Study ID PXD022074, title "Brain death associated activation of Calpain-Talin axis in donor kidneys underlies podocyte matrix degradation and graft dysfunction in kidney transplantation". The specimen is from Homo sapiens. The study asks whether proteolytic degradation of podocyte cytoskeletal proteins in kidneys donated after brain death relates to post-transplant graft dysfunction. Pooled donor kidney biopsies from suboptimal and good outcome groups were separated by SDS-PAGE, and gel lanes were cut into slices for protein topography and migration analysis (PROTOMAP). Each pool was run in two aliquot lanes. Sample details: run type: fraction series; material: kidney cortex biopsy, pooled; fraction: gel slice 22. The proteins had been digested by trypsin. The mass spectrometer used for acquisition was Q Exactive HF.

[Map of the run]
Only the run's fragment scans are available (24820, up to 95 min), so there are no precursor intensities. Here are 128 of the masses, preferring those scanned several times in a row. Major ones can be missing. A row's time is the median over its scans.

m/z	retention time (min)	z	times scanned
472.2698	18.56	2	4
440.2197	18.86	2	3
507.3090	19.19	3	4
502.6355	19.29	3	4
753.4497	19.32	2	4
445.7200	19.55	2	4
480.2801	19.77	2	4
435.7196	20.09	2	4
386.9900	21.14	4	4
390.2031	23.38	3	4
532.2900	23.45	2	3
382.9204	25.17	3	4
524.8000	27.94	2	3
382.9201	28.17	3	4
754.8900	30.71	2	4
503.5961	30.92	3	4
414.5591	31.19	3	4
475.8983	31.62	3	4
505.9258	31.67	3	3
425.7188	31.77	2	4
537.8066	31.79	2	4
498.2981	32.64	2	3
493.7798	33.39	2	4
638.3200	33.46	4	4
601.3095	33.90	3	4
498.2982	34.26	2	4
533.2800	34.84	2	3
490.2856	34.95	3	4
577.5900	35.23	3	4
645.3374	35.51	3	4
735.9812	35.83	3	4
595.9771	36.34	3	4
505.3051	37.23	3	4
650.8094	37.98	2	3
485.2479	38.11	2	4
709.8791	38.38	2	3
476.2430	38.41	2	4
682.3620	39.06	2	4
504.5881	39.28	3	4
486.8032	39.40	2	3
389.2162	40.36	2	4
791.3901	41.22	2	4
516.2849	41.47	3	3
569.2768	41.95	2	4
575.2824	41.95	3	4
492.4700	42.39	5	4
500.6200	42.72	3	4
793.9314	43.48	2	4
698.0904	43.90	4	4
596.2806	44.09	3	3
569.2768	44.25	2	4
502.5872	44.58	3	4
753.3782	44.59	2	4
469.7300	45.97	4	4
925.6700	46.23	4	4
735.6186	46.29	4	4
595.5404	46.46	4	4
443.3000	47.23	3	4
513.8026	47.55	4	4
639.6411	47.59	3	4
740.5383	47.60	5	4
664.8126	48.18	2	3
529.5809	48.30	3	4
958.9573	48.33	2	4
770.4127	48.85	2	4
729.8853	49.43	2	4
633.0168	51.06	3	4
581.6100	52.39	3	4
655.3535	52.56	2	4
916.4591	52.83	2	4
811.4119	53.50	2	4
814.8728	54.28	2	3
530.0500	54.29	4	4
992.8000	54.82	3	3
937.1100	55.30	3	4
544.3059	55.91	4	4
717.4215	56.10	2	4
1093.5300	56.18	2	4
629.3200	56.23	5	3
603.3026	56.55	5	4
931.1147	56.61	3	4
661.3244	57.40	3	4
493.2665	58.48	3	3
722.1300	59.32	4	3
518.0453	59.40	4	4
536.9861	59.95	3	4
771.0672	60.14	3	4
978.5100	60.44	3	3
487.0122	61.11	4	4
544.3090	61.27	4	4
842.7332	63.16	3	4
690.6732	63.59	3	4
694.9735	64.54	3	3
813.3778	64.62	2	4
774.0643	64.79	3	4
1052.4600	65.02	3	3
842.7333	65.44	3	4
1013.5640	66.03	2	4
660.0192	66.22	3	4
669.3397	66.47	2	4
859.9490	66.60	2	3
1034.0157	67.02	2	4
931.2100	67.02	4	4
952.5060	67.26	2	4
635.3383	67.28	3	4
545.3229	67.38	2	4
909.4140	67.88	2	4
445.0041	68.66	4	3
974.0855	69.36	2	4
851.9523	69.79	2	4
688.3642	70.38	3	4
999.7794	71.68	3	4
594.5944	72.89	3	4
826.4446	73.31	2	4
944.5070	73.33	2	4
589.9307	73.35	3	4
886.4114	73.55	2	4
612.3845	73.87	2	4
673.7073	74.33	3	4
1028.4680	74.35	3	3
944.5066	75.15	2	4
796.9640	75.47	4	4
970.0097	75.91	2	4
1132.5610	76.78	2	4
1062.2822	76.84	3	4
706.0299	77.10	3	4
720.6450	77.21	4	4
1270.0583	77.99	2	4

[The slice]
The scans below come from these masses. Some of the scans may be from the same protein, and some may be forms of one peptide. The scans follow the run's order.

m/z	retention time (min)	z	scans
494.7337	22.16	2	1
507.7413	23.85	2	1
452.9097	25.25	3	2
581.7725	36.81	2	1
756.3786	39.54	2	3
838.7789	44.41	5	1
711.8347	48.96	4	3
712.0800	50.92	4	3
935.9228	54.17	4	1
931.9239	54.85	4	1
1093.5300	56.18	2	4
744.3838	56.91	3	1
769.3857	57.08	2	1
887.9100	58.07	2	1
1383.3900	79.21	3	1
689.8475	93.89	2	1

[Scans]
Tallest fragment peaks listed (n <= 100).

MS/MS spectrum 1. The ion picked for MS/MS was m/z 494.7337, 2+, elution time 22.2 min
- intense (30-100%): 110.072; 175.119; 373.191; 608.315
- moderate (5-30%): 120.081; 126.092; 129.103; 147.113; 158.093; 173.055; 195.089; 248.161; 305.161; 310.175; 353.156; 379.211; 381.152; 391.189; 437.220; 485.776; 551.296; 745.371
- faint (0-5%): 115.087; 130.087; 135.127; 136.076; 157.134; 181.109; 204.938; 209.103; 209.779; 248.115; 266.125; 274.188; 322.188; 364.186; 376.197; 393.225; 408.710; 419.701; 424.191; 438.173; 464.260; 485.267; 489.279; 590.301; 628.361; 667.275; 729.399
Peak identities: 175.119 y1 +R; 322.188 y2 +F; 393.225 y3 +A; 464.260 y4 +A; 551.296 y5 +S; 608.315 y6 +G; 745.371 y7 +H; 373.191 y7(2+); 408.710 y8(2+) +A; 437.220 y9(2+) +G; 173.055 b2 +DG; 381.152 b4 +AH; 438.173 b5 +G; 667.275 b8 +SAA; 158.093 y1-17; 305.161 y2-17; 376.197 y3-17; 590.301 y6-18; 364.186 y7-18(2+); 353.156 a4; 181.109 internal-AH-28; 195.089 internal-HG; 209.103 internal-AH; 266.125 internal-GAH; 110.072 immonium H; 120.081 immonium F
Best match: DGAHGSAAFR
Chance of being right: 0.99
From: Gamma-glutamylaminecyclotransferase (GGACT, Q9BVM4)

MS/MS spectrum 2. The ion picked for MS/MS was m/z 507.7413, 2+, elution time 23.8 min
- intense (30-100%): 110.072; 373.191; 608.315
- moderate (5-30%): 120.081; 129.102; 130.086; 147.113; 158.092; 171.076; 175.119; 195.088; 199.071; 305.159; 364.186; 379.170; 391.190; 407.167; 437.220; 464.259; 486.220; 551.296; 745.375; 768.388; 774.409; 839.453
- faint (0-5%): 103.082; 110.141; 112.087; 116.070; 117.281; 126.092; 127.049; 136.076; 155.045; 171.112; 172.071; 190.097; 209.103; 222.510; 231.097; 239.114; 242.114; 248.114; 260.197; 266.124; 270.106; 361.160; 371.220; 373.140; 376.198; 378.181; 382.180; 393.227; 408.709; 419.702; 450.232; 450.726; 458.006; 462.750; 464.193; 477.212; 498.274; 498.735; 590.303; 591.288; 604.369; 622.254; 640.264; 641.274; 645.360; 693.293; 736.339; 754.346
Relative to scan 1, the neutral mass is about 26.02 Da heavier. The peaks in common include that scan's y3, y4, y5, y6, y7, y7(2+), y8(2+) and y9(2+). Shifted by that mass: scan 1's b2 to 199.071, b4 to 407.167, b5 to 464.193, b8 to 693.293.
Peak identities: 175.119 y1 +R; 393.227 y3 +AF; 464.259 y4 +A; 551.296 y5 +S; 608.315 y6 +G; 745.375 y7 +H; 373.191 y7(2+); 408.709 y8(2+) +A; 437.220 y9(2+) +G; 199.071 b2 +[Delta:H(2)C(2)]-DG; 270.106 b3 +A; 407.167 b4 +H; 464.193 b5 +G; 622.254 b7 +SA; 693.293 b8 +A; 158.092 y1-17; 305.159 y2-17; 376.198 y3-17; 590.303 y6-18; 591.288 y6-17; 364.186 y7-18(2+); 171.076 a2; 242.114 a3; 379.170 a4; 498.735 precursor-18(2+); 195.088 internal-HG; 209.103 internal-AH; 266.124 internal-GAH; 110.072 immonium H; 112.087 immonium R-17; 120.081 immonium F
Best match: [Delta:H(2)C(2)]-DGAHGSAAFR
Chance of being right: 0.85
From: Gamma-glutamylaminecyclotransferase (GGACT, Q9BVM4)

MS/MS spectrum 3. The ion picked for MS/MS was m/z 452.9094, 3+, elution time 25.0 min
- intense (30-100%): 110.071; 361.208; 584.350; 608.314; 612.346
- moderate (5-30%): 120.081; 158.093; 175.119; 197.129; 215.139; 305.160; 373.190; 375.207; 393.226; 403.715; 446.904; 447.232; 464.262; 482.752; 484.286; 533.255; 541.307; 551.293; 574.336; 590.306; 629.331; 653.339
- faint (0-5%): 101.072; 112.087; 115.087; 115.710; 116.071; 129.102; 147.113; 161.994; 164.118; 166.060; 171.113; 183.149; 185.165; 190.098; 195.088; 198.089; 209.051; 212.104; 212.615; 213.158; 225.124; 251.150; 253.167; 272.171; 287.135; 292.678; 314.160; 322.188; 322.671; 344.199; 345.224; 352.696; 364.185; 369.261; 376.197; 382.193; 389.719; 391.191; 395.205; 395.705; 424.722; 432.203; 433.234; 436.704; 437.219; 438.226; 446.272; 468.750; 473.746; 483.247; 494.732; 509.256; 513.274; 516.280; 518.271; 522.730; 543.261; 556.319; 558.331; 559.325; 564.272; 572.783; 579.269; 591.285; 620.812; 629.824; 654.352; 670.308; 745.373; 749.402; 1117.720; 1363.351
Against scan 1, the neutral mass is about 368.25 Da heavier. Recurring here: that scan's y2, y3, y4, y5, y6, y7, y7(2+) and y9(2+). Moved by the same mass: that scan's b2 to 541.307 (b5 here), b4 to 749.402 (b7 here).
Peak identities: 175.119 y1 +R; 322.188 y2 +F; 393.226 y3 +A; 464.262 y4 +A; 551.293 y5 +S; 608.314 y6 +G; 745.373 y7 +H; 373.190 y7(2+); 437.219 y9(2+) +GA; 494.732 y10(2+) +D; 572.783 y11(2+) +R; 382.193 y11(3+); 629.331 y12(2+) +L; 213.158 b2 +VL; 369.261 b3 +R; 484.286 b4 +D; 541.307 b5 +G; 612.346 b6 +A; 749.402 b7 +H; 375.207 b7(2+); 403.715 b8(2+) +G; 447.232 b9(2+) +S; 482.752 b10(2+) +A; 518.271 b11(2+) +A; 158.093 y1-17; 305.160 y2-17; 376.197 y3-17; 590.306 y6-18; 591.285 y6-17; 364.185 y7-18(2+); 564.272 y11-17(2+); 620.812 y12-17(2+); 395.205 b8-17(2+); 438.226 b9-18(2+); 473.746 b10-18(2+); 185.165 a2; 584.350 a6; 446.904 precursor-18(3+); 195.088 internal-HG; 287.135 internal-GSAA; 110.071 immonium H; 112.087 immonium R-17; 120.081 immonium F
Best match: VLRDGAHGSAAFR
Chance of being right: 0.99
From: Gamma-glutamylaminecyclotransferase (GGACT, Q9BVM4)

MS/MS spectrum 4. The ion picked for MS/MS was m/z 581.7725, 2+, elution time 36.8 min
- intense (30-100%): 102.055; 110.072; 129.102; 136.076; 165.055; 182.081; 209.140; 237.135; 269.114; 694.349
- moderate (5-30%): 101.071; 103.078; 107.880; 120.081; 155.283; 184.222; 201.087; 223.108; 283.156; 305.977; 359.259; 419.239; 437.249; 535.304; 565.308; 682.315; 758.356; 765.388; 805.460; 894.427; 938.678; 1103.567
Peak identities: 182.081 y1 +Y; 269.114 y2 +S; 237.135 b2 +HV; 437.249 b4 +SI; 565.308 b5 +Q; 283.156 b5(2+); 694.349 b6 +E; 765.388 b7 +A; 894.427 b8 +E; 419.239 b4-18; 209.140 a2; 201.087 internal-EA; 101.071 immonium Q; 102.055 immonium E; 110.072 immonium H; 136.076 immonium Y
Best match: HVSIQEAESY
Chance of being right: 0.99
From: Ras-related protein Rab-21 (RAB21, Q9UL25)

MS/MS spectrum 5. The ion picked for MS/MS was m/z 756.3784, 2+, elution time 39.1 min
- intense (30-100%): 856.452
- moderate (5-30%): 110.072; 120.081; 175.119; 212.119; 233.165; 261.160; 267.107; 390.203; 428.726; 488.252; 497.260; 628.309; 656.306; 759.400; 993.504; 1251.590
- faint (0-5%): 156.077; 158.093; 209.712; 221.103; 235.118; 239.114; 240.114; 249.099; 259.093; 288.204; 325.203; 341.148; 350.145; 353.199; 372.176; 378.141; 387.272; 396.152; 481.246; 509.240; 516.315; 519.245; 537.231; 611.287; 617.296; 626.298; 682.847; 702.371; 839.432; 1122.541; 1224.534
Peak identities: 175.119 y1 +R; 288.204 y2 +L; 387.272 y3 +V; 516.315 y4 +E; 702.371 y6 +GE; 759.400 y7 +G; 856.452 y8 +P; 428.726 y8(2+); 993.504 y9 +H; 497.260 y9(2+); 1122.541 y10 +E; 1251.590 y11 +E; 626.298 y11(2+); 682.847 y12(2+) +L; 261.160 b2 +FL; 390.203 b3 +E; 519.245 b4 +E; 656.306 b5 +H; 1224.534 b11; 158.093 y1-17; 839.432 y8-17; 488.252 y9-18(2+); 617.296 y11-18(2+); 233.165 a2; 628.309 a5; 235.118 internal-HP; 239.114 internal-EH-28; 249.099 internal-EH-18; 259.093 internal-EE; 267.107 internal-EH; 341.148 internal-PGGE; 372.176 internal-LEE; 378.141 internal-EEH-18; 396.152 internal-EEH; 110.072 immonium H; 120.081 immonium F
Best match: FLEEHPGGEEVLR
Chance of being right: 0.99
From: Cytochrome b5 (CYB5A, P00167)

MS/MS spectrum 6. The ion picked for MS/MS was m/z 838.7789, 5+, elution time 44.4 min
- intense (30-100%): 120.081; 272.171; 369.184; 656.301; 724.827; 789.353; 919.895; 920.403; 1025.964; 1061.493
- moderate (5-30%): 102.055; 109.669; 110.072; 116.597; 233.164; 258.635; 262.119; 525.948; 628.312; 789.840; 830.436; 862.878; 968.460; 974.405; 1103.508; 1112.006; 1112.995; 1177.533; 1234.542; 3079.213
Peak identities: 369.184 y6(2+); 1177.533 y10; 1234.542 y11 +G; 724.827 y13(2+) +DV; 789.353 y14(2+) +E; 862.878 y15(2+) +F; 919.895 y16(2+) +N; 656.301 b5; 968.460 b18(2+); 1025.964 b19(2+) +D; 1061.493 b20(2+) +A; 1112.006 b21(2+) +T; 1103.508 b21-17(2+); 233.164 a2; 262.119 internal-NF; 102.055 immonium E; 110.072 immonium H; 120.081 immonium F; 920.403 y16(2+) 13C
Best match: FLEEHPGGEEVLREQAGGDATENFEDVGHSTDAREM[Oxidation]SK
Chance of being right: 0.90
From: Cytochrome b5 (CYB5A, P00167)

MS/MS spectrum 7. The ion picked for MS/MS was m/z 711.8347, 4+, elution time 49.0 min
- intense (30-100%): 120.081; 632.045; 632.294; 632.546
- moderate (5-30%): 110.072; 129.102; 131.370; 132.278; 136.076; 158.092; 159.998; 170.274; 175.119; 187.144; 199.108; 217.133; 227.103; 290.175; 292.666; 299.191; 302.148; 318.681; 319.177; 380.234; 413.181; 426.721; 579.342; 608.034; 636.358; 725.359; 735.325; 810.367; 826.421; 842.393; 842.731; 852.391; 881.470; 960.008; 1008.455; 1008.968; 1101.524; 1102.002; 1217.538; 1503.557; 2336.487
Peak identities: 175.119 y1 +R; 579.342 y5; 290.175 y5(2+); 636.358 y6 +G; 318.681 y6(2+); 426.721 y8(2+) +SE; 1217.538 y11 +SYD; 735.325 y13(2+) +HD; 852.391 y15(2+) +PH; 1008.455 y18(2+) +AQL; 1101.524 y19(2+) +W; 842.393 y22(3+) +PPE; 632.045 y22(4+); 158.092 y1-17; 302.148 b3-18; 199.108 internal-PE-28; 227.103 internal-PE; 413.181 internal-PEW; 725.359 internal-PEWAQL; 110.072 immonium H; 120.081 immonium F; 136.076 immonium Y; 632.294 y22(4+) 13C; 632.546 y22(4+) 13C2
Best match: ATFPPEWAQLPHHDSYDSEGPHGLR
Chance of being right: 0.90
From: Gamma-glutamylaminecyclotransferase (GGACT, Q9BVM4)

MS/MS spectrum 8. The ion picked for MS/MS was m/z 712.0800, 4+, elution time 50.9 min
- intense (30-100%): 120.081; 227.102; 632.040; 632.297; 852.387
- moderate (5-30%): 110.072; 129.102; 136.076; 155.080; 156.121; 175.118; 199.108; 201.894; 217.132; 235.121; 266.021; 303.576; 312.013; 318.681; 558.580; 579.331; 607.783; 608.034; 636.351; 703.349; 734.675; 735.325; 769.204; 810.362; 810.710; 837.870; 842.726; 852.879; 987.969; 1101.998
Against scan 7, this peptide measures about 0.98 Da heavier. Recurring here: scan 7's y1, y5, y6, y6(2+), y13(2+) and y15(2+). Moved by the same mass, divided by the ion's charge: scan 7's y19(2+) to 1101.998, y22(3+) to 842.726.
Peak identities: 175.118 y1 +R; 579.331 y5; 636.351 y6 +G; 318.681 y6(2+); 735.325 y13(2+); 852.387 y15(2+) +PH; 1101.998 y19(2+); 810.362 y21(3+) +PE; 842.726 y22(3+) +P; 155.080 b2-18; 199.108 internal-PE-28; 227.102 internal-PE; 235.121 internal-PH; 110.072 immonium H; 120.081 immonium F; 136.076 immonium Y
Best match: ATFPPEWAQ[Deamidated]LPHHDSYDSEGPHGLR
Chance of being right: 0.60
Close rivals: ATFPPEWAQLPHHDSYDSEGPHGLR as its M+1 isotope [0.25]
From: Gamma-glutamylaminecyclotransferase (GGACT, Q9BVM4)

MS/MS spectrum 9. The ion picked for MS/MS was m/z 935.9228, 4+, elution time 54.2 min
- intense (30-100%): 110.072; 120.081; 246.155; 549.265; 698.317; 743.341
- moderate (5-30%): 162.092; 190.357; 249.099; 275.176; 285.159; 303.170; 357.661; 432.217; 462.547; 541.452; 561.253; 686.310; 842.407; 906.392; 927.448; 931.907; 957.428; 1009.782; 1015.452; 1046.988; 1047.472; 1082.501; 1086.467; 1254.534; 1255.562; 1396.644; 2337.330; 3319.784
Peak identities: 246.155 y2 +AR; 549.265 y5 +STD; 686.310 y6 +H; 743.341 y7 +G; 842.407 y8 +V; 957.428 y9 +D; 1086.467 y10 +E; 303.170 b2 +[Acetyl]-FL; 432.217 b3 +E; 561.253 b4 +E; 698.317 b5 +H; 1046.988 b19(2+); 1082.501 b20(2+) +A; 285.159 b2-18; 162.092 a1; 275.176 a2; 110.072 immonium H; 120.081 immonium F
Best match: [Acetyl]-FLEEHPGGEEVLREQAGGDATENFEDVGHSTDAR
Chance of being right: 0.40
From: Cytochrome b5 (CYB5A, P00167), if the peptide is right

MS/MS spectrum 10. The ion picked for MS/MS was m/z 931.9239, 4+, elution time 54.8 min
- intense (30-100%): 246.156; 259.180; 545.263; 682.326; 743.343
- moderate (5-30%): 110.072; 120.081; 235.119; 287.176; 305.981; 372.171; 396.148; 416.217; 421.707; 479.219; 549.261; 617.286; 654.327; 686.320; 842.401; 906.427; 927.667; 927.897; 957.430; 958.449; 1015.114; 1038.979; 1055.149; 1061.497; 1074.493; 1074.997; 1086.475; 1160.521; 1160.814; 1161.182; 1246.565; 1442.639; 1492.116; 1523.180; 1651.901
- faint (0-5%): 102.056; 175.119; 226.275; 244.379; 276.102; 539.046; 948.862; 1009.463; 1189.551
Peak identities: 175.119 y1 +R; 246.156 y2 +A; 549.261 y5 +STD; 686.320 y6 +H; 743.343 y7 +G; 372.171 y7(2+); 842.401 y8 +V; 421.707 y8(2+); 957.430 y9 +D; 479.219 y9(2+); 1086.475 y10 +E; 617.286 y11(2+) +F; 1015.114 y29(3+); 287.176 b2 +[Delta:H(2)C(2)]-FL; 416.217 b3 +E; 545.263 b4 +E; 682.326 b5 +H; 1038.979 b19(2+); 1074.493 b20(2+) +A; 1189.551 b22(2+) +TE; 1246.565 b23(2+) +N; 1160.521 b32(3+); 259.180 a2; 654.327 a5; 927.667 precursor-17(4+); 235.119 internal-HP; 396.148 internal-EEH; 102.056 immonium E; 110.072 immonium H; 120.081 immonium F; 1074.997 b20(2+) 13C
Best match: [Delta:H(2)C(2)]-FLEEHPGGEEVLREQAGGDATENFEDVGHSTDAR
Chance of being right: 0.40
From: Cytochrome b5 (CYB5A, P00167), if the peptide is right

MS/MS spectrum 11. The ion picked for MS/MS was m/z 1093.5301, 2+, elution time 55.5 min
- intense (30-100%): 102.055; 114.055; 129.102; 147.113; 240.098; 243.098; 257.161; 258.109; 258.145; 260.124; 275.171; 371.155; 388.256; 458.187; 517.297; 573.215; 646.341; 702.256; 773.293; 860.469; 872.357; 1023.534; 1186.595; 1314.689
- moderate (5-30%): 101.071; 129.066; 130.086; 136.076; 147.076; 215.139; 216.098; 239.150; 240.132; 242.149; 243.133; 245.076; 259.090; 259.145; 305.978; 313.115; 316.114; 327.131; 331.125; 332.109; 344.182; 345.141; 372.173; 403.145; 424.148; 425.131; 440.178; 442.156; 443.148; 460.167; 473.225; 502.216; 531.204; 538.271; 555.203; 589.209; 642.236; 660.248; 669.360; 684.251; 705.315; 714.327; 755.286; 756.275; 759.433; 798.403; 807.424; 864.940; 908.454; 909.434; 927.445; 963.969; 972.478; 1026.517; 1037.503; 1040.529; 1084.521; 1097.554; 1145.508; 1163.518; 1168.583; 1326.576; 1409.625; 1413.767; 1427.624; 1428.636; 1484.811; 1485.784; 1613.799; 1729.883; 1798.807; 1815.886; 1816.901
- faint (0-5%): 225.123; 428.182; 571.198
Peak identities: 147.113 y1 +K; 275.171 y2 +Q; 388.256 y3 +I; 517.297 y4 +E; 646.341 y5 +E; 759.433 y6 +L; 860.469 y7 +T; 1023.534 y8 +Y; 1186.595 y9 +Y; 1314.689 y10 +K; 1413.767 y11 +V; 1484.811 y12 +A; 807.424 y13(2+) +E; 864.940 y14(2+) +D; 1815.886 y15 +S; 908.454 y15(2+); 972.478 y16(2+) +Q; 114.055 b1 +[Acetyl]-A; 243.098 b2 +E; 371.155 b3 +Q; 458.187 b4 +S; 573.215 b5 +D; 702.256 b6 +E; 773.293 b7 +A; 872.357 b8 +V; 1163.518 b10 +KY; 1326.576 b11 +Y; 1427.624 b12 +T; 714.327 b12(2+); 1798.807 b15 +LEE; 129.102 y1-18; 130.086 y1-17; 257.161 y2-18; 258.145 y2-17; 1168.583 y9-18; 963.969 y16-17(2+); 440.178 b4-18; 555.203 b5-18; 684.251 b6-18; 755.286 b7-18; 756.275 b7-17; 1145.508 b10-18; 1409.625 b12-18; 705.315 b12-18(2+); 1084.521 precursor-18(2+); 215.139 internal-TL; 216.098 internal-QS; 225.123 internal-LE-18; 240.098 internal-EQ-18; 242.149 internal-IQ; 243.133 internal-LE; 245.076 internal-DE; 258.109 internal-EQ; 259.090 internal-EE; 313.115 internal-QSD-18; 316.114 internal-DEA; 327.131 internal-YY; 331.125 internal-QSD; 332.109 internal-SDE; 344.182 internal-TLE; 345.141 internal-EQS; 372.173 internal-LEE; 403.145 internal-SDEA; 428.182 internal-YYT; 460.167 internal-EQSD; 473.225 internal-TLEE; 101.071 immonium Q; 102.055 immonium E; 136.076 immonium Y; 1428.636 b12 13C; 1816.901 y15 13C
Best match: [Acetyl]-AEQSDEAVKYYTLEEIQK
Chance of being right: 0.99
From: Cytochrome b5 (CYB5A, P00167)

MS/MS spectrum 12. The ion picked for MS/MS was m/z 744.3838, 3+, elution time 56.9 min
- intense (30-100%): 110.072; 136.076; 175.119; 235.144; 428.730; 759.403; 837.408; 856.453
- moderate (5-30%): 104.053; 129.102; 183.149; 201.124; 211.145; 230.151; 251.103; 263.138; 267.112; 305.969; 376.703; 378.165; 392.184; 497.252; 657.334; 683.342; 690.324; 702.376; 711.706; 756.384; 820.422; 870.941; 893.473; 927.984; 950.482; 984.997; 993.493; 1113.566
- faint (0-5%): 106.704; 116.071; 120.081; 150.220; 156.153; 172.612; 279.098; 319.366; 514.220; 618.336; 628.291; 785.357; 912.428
Against scan 5, this peptide measures about 719.39 Da heavier. Shared peaks include scan 5's y1, y6, y7, y8, y8(2+), y9 and y9(2+).
Peak identities: 175.119 y1 +R; 702.376 y6; 759.403 y7 +G; 856.453 y8 +P; 428.730 y8(2+); 993.493 y9 +H; 497.252 y9(2+); 756.384 y13(2+); 820.422 y14(2+) +K; 870.941 y15(2+) +T; 984.997 y17(2+) +DL; 263.138 b2 +VY; 378.165 b3 +D; 235.144 a2; 230.151 internal-TK; 251.103 internal-YD-28; 279.098 internal-YD; 392.184 internal-YDL; 110.072 immonium H; 120.081 immonium F; 136.076 immonium Y
Best match: VYDLTKFLEEHPGGEEVLR
Chance of being right: 0.99
From: Cytochrome b5 (CYB5A, P00167)

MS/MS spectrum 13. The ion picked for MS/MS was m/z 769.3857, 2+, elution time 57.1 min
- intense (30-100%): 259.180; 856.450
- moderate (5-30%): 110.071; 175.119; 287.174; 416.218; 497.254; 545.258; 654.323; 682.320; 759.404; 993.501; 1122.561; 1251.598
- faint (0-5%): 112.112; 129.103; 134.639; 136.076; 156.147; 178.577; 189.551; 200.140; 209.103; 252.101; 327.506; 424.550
Compared with scan 5, the neutral mass is about 26.01 Da heavier. Shared peaks include that scan's y1, y7, y8, y9, y9(2+), y10 and y11. Moved by the same mass: that scan's b2 to 287.174, b3 to 416.218, b4 to 545.258, b5 to 682.320.
Peak identities: 175.119 y1 +R; 759.404 y7; 856.450 y8 +P; 993.501 y9 +H; 497.254 y9(2+); 1122.561 y10 +E; 1251.598 y11 +E; 287.174 b2 +[Delta:H(2)C(2)]-FL; 416.218 b3 +E; 545.258 b4 +E; 682.320 b5 +H; 259.180 a2; 654.323 a5; 110.071 immonium H
Best match: [Delta:H(2)C(2)]-FLEEHPGGEEVLR
Chance of being right: 0.85
From: Cytochrome b5 (CYB5A, P00167)

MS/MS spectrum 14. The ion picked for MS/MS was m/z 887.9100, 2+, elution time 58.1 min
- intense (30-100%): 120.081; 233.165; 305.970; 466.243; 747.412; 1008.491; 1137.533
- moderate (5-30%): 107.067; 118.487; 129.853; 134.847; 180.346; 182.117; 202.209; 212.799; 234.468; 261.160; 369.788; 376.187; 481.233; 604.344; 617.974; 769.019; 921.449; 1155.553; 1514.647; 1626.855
Peak identities: 466.243 y3 +YQR; 747.412 y6 +PAL; 921.449 y7 +C[Propionamide]; 1008.491 y8 +S; 1137.533 y9 +E; 1514.647 y12 +DDF; 261.160 b2 +FL; 376.187 b3 +D; 233.165 a2; 120.081 immonium F
Best match: FLDDFESC[Propionamide]PALYQR
Chance of being right: 0.90
From: Gamma-glutamylaminecyclotransferase (GGACT, Q9BVM4)

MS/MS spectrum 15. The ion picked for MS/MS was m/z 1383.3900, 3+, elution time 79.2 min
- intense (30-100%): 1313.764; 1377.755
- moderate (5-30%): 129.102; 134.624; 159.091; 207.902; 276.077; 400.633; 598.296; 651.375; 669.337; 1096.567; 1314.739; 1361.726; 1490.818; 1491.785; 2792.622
Peak identities: 598.296 y4; 669.337 y5 +A; 1096.567 y10; 1377.755 y13 +PAI; 1490.818 y14 +I; 159.091 immonium W
Best match: LNKPPETLITTIDSSSSWWTNWVIPAISAVAVALM[Oxidation]YR as its M+1 isotope
Chance of being right: 0.40
Close rivals: LN[Deamidated]KPPETLITTIDSSSSWWTNWVIPAISAVAVALM[Oxidation]YR [0.10]; LNKPPETLITTIDSSSSWWTN[Deamidated]WVIPAISAVAVALM[Oxidation]YR [0.10]
From: Cytochrome b5 (CYB5A, P00167), if the peptide is right

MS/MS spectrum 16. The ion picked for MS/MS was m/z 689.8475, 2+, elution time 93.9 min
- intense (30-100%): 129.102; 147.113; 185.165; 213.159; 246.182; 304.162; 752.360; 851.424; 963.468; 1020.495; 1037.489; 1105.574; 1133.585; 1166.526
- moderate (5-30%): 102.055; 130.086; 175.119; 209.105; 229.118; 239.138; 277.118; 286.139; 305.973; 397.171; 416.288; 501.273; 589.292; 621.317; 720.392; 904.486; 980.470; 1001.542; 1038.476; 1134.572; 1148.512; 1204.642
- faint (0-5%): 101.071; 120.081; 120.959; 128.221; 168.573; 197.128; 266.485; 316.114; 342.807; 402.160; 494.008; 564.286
Peak identities: 175.119 y1 +R; 304.162 y2 +E; 589.292 y5 +AVD; 752.360 y6 +Y; 851.424 y7 +V; 980.470 y8 +E; 1037.489 y9 +G; 1166.526 y10 +E; 213.159 b2 +LV; 402.160 y3-17; 1148.512 y10-18; 185.165 a2; 229.118 internal-VE; 286.139 internal-VEG; 316.114 internal-EGE; 102.055 immonium E
Best match: LVEGEVYAVDER
Chance of being right: 0.99
From: Gamma-glutamylaminecyclotransferase (GGACT, Q9BVM4)

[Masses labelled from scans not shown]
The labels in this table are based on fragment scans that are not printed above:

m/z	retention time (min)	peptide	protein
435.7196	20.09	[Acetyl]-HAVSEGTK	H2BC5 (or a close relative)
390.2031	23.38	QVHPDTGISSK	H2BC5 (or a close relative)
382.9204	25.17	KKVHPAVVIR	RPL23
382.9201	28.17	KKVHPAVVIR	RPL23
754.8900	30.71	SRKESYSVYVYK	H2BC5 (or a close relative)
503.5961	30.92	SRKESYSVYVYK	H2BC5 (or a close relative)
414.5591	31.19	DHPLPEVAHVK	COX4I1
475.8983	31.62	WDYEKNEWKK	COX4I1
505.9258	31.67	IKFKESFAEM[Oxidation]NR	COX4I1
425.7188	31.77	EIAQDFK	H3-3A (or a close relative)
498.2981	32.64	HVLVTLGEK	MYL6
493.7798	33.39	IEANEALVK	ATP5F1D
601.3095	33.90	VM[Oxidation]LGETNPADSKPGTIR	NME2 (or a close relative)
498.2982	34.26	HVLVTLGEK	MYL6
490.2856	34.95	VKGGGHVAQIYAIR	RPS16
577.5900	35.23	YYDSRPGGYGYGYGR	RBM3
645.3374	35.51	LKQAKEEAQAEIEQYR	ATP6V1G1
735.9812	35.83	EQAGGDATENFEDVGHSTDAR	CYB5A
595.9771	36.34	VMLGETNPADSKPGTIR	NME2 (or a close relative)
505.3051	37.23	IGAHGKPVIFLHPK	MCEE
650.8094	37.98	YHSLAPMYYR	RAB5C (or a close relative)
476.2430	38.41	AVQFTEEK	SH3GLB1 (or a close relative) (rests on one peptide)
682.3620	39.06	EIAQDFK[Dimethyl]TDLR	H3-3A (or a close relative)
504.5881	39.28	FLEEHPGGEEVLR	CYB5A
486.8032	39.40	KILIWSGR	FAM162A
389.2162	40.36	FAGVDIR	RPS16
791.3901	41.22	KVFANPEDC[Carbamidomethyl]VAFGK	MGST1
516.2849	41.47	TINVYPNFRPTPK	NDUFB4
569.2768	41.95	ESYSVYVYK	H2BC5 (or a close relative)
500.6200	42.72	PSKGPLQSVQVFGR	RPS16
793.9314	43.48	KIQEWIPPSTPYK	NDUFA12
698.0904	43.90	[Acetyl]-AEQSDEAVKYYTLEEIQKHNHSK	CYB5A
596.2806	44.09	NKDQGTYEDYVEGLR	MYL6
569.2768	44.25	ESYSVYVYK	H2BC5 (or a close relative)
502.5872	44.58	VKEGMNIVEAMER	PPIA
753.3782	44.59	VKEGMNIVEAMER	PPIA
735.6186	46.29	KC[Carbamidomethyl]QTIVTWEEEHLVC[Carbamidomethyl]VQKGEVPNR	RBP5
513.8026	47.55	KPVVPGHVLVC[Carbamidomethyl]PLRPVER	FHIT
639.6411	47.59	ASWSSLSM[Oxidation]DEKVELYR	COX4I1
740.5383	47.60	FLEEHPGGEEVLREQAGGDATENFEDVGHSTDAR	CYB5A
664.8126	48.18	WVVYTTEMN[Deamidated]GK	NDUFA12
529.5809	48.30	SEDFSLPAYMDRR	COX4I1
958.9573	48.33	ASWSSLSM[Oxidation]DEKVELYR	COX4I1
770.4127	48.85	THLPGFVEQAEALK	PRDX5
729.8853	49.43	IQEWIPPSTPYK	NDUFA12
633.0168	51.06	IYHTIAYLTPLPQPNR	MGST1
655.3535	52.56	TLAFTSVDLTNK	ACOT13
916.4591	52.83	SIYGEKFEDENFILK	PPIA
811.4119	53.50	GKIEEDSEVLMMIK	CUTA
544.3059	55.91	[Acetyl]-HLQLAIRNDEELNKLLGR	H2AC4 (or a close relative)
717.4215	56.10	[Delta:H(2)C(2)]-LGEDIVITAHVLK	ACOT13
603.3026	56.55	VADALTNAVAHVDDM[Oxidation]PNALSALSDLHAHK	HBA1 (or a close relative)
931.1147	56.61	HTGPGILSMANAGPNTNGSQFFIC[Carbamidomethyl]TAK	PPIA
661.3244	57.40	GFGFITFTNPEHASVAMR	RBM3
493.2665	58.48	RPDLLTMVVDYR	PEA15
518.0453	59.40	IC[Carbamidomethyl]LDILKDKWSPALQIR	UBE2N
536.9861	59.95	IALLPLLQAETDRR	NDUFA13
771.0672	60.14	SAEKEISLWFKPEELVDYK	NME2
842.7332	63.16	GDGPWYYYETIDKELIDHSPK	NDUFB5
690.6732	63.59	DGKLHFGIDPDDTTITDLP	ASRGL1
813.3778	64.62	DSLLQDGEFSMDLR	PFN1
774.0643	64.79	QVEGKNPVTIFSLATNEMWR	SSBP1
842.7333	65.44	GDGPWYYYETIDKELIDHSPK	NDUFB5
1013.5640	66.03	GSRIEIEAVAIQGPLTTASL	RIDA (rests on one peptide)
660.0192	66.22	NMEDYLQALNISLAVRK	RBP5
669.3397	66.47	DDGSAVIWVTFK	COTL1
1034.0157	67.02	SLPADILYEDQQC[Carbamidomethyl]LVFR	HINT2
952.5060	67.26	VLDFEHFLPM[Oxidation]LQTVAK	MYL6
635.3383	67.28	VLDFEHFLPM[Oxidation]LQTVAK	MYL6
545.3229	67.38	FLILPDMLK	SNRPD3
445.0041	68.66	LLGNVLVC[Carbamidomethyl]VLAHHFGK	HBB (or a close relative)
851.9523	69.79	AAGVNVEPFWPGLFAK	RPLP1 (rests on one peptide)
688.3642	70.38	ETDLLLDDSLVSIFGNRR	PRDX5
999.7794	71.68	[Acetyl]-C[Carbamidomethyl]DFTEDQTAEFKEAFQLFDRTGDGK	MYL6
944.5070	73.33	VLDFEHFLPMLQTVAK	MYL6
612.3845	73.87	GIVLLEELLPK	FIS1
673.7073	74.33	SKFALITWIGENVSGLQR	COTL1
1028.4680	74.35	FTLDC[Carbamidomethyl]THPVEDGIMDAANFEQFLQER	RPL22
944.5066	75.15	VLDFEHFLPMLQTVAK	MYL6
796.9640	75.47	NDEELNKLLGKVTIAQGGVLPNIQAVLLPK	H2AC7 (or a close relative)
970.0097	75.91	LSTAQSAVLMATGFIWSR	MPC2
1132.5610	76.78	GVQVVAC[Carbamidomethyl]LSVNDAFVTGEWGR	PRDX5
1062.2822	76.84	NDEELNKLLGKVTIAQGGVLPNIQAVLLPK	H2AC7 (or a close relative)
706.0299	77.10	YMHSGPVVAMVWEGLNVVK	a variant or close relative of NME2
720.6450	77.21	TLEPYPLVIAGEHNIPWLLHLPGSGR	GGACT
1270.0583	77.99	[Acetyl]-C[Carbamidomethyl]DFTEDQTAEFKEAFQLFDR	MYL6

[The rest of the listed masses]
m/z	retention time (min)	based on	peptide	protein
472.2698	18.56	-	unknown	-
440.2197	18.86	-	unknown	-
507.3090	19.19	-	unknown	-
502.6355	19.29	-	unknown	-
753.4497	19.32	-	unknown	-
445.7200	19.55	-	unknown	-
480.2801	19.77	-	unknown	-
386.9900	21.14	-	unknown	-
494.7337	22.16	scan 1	DGAHGSAAFR	GGACT
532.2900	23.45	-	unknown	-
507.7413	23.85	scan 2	[Delta:H(2)C(2)]-DGAHGSAAFR	GGACT
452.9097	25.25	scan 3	VLRDGAHGSAAFR	GGACT
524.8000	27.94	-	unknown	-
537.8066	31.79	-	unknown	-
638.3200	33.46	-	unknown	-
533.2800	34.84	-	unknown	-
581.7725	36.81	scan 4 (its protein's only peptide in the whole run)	HVSIQEAESY	RAB21 (rests on one peptide)
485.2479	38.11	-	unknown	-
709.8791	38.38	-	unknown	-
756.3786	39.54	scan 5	FLEEHPGGEEVLR	CYB5A
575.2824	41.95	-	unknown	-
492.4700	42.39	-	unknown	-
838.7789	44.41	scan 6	FLEEHPGGEEVLREQAGGDATENFEDVGHSTDAREM[Oxidation]SK	CYB5A
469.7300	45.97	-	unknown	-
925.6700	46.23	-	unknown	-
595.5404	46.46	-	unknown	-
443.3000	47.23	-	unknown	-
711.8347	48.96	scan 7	ATFPPEWAQLPHHDSYDSEGPHGLR	GGACT
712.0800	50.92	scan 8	ATFPPEWAQ[Deamidated]LPHHDSYDSEGPHGLR (uncertain)	GGACT
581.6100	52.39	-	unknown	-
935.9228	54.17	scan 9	[Acetyl]-FLEEHPGGEEVLREQAGGDATENFEDVGHSTDAR (only a guess)	CYB5A, if the peptide is right
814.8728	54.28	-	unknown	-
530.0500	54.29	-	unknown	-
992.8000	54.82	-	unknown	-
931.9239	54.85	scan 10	[Delta:H(2)C(2)]-FLEEHPGGEEVLREQAGGDATENFEDVGHSTDAR (only a guess)	CYB5A, if the peptide is right
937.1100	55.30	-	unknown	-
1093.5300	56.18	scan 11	[Acetyl]-AEQSDEAVKYYTLEEIQK	CYB5A
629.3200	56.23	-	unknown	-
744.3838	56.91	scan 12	VYDLTKFLEEHPGGEEVLR	CYB5A
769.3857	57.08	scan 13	[Delta:H(2)C(2)]-FLEEHPGGEEVLR	CYB5A
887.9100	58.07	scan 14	FLDDFESC[Propionamide]PALYQR	GGACT
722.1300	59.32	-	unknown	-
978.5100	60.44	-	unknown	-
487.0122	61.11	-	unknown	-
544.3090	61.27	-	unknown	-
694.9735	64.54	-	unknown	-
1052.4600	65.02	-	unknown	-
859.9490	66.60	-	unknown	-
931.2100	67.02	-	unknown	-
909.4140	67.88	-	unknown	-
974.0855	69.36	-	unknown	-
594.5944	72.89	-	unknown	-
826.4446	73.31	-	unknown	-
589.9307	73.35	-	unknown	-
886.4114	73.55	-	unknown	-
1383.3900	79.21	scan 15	LNKPPETLITTIDSSSSWWTNWVIPAISAVAVALM[Oxidation]YR as its M+1 isotope (only a guess)	CYB5A, if the peptide is right
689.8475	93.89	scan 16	LVEGEVYAVDER	GGACT

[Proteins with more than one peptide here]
- Scans 1, 2, 3, 7, 8, 14 and 16: 5 peptides of Gamma-glutamylaminecyclotransferase (GGACT, Q9BVM4). These scans cover residues 19-31, 62-73, 77-90 and 122-146 of its 153 residues.
- Scans 5, 6, 11, 12 and 13: 4 peptides of Cytochrome b5 (CYB5A, P00167). These scans cover residues 2-19 and 34-77 of its 134 residues. Scans 9, 10 and 15 may belong here too.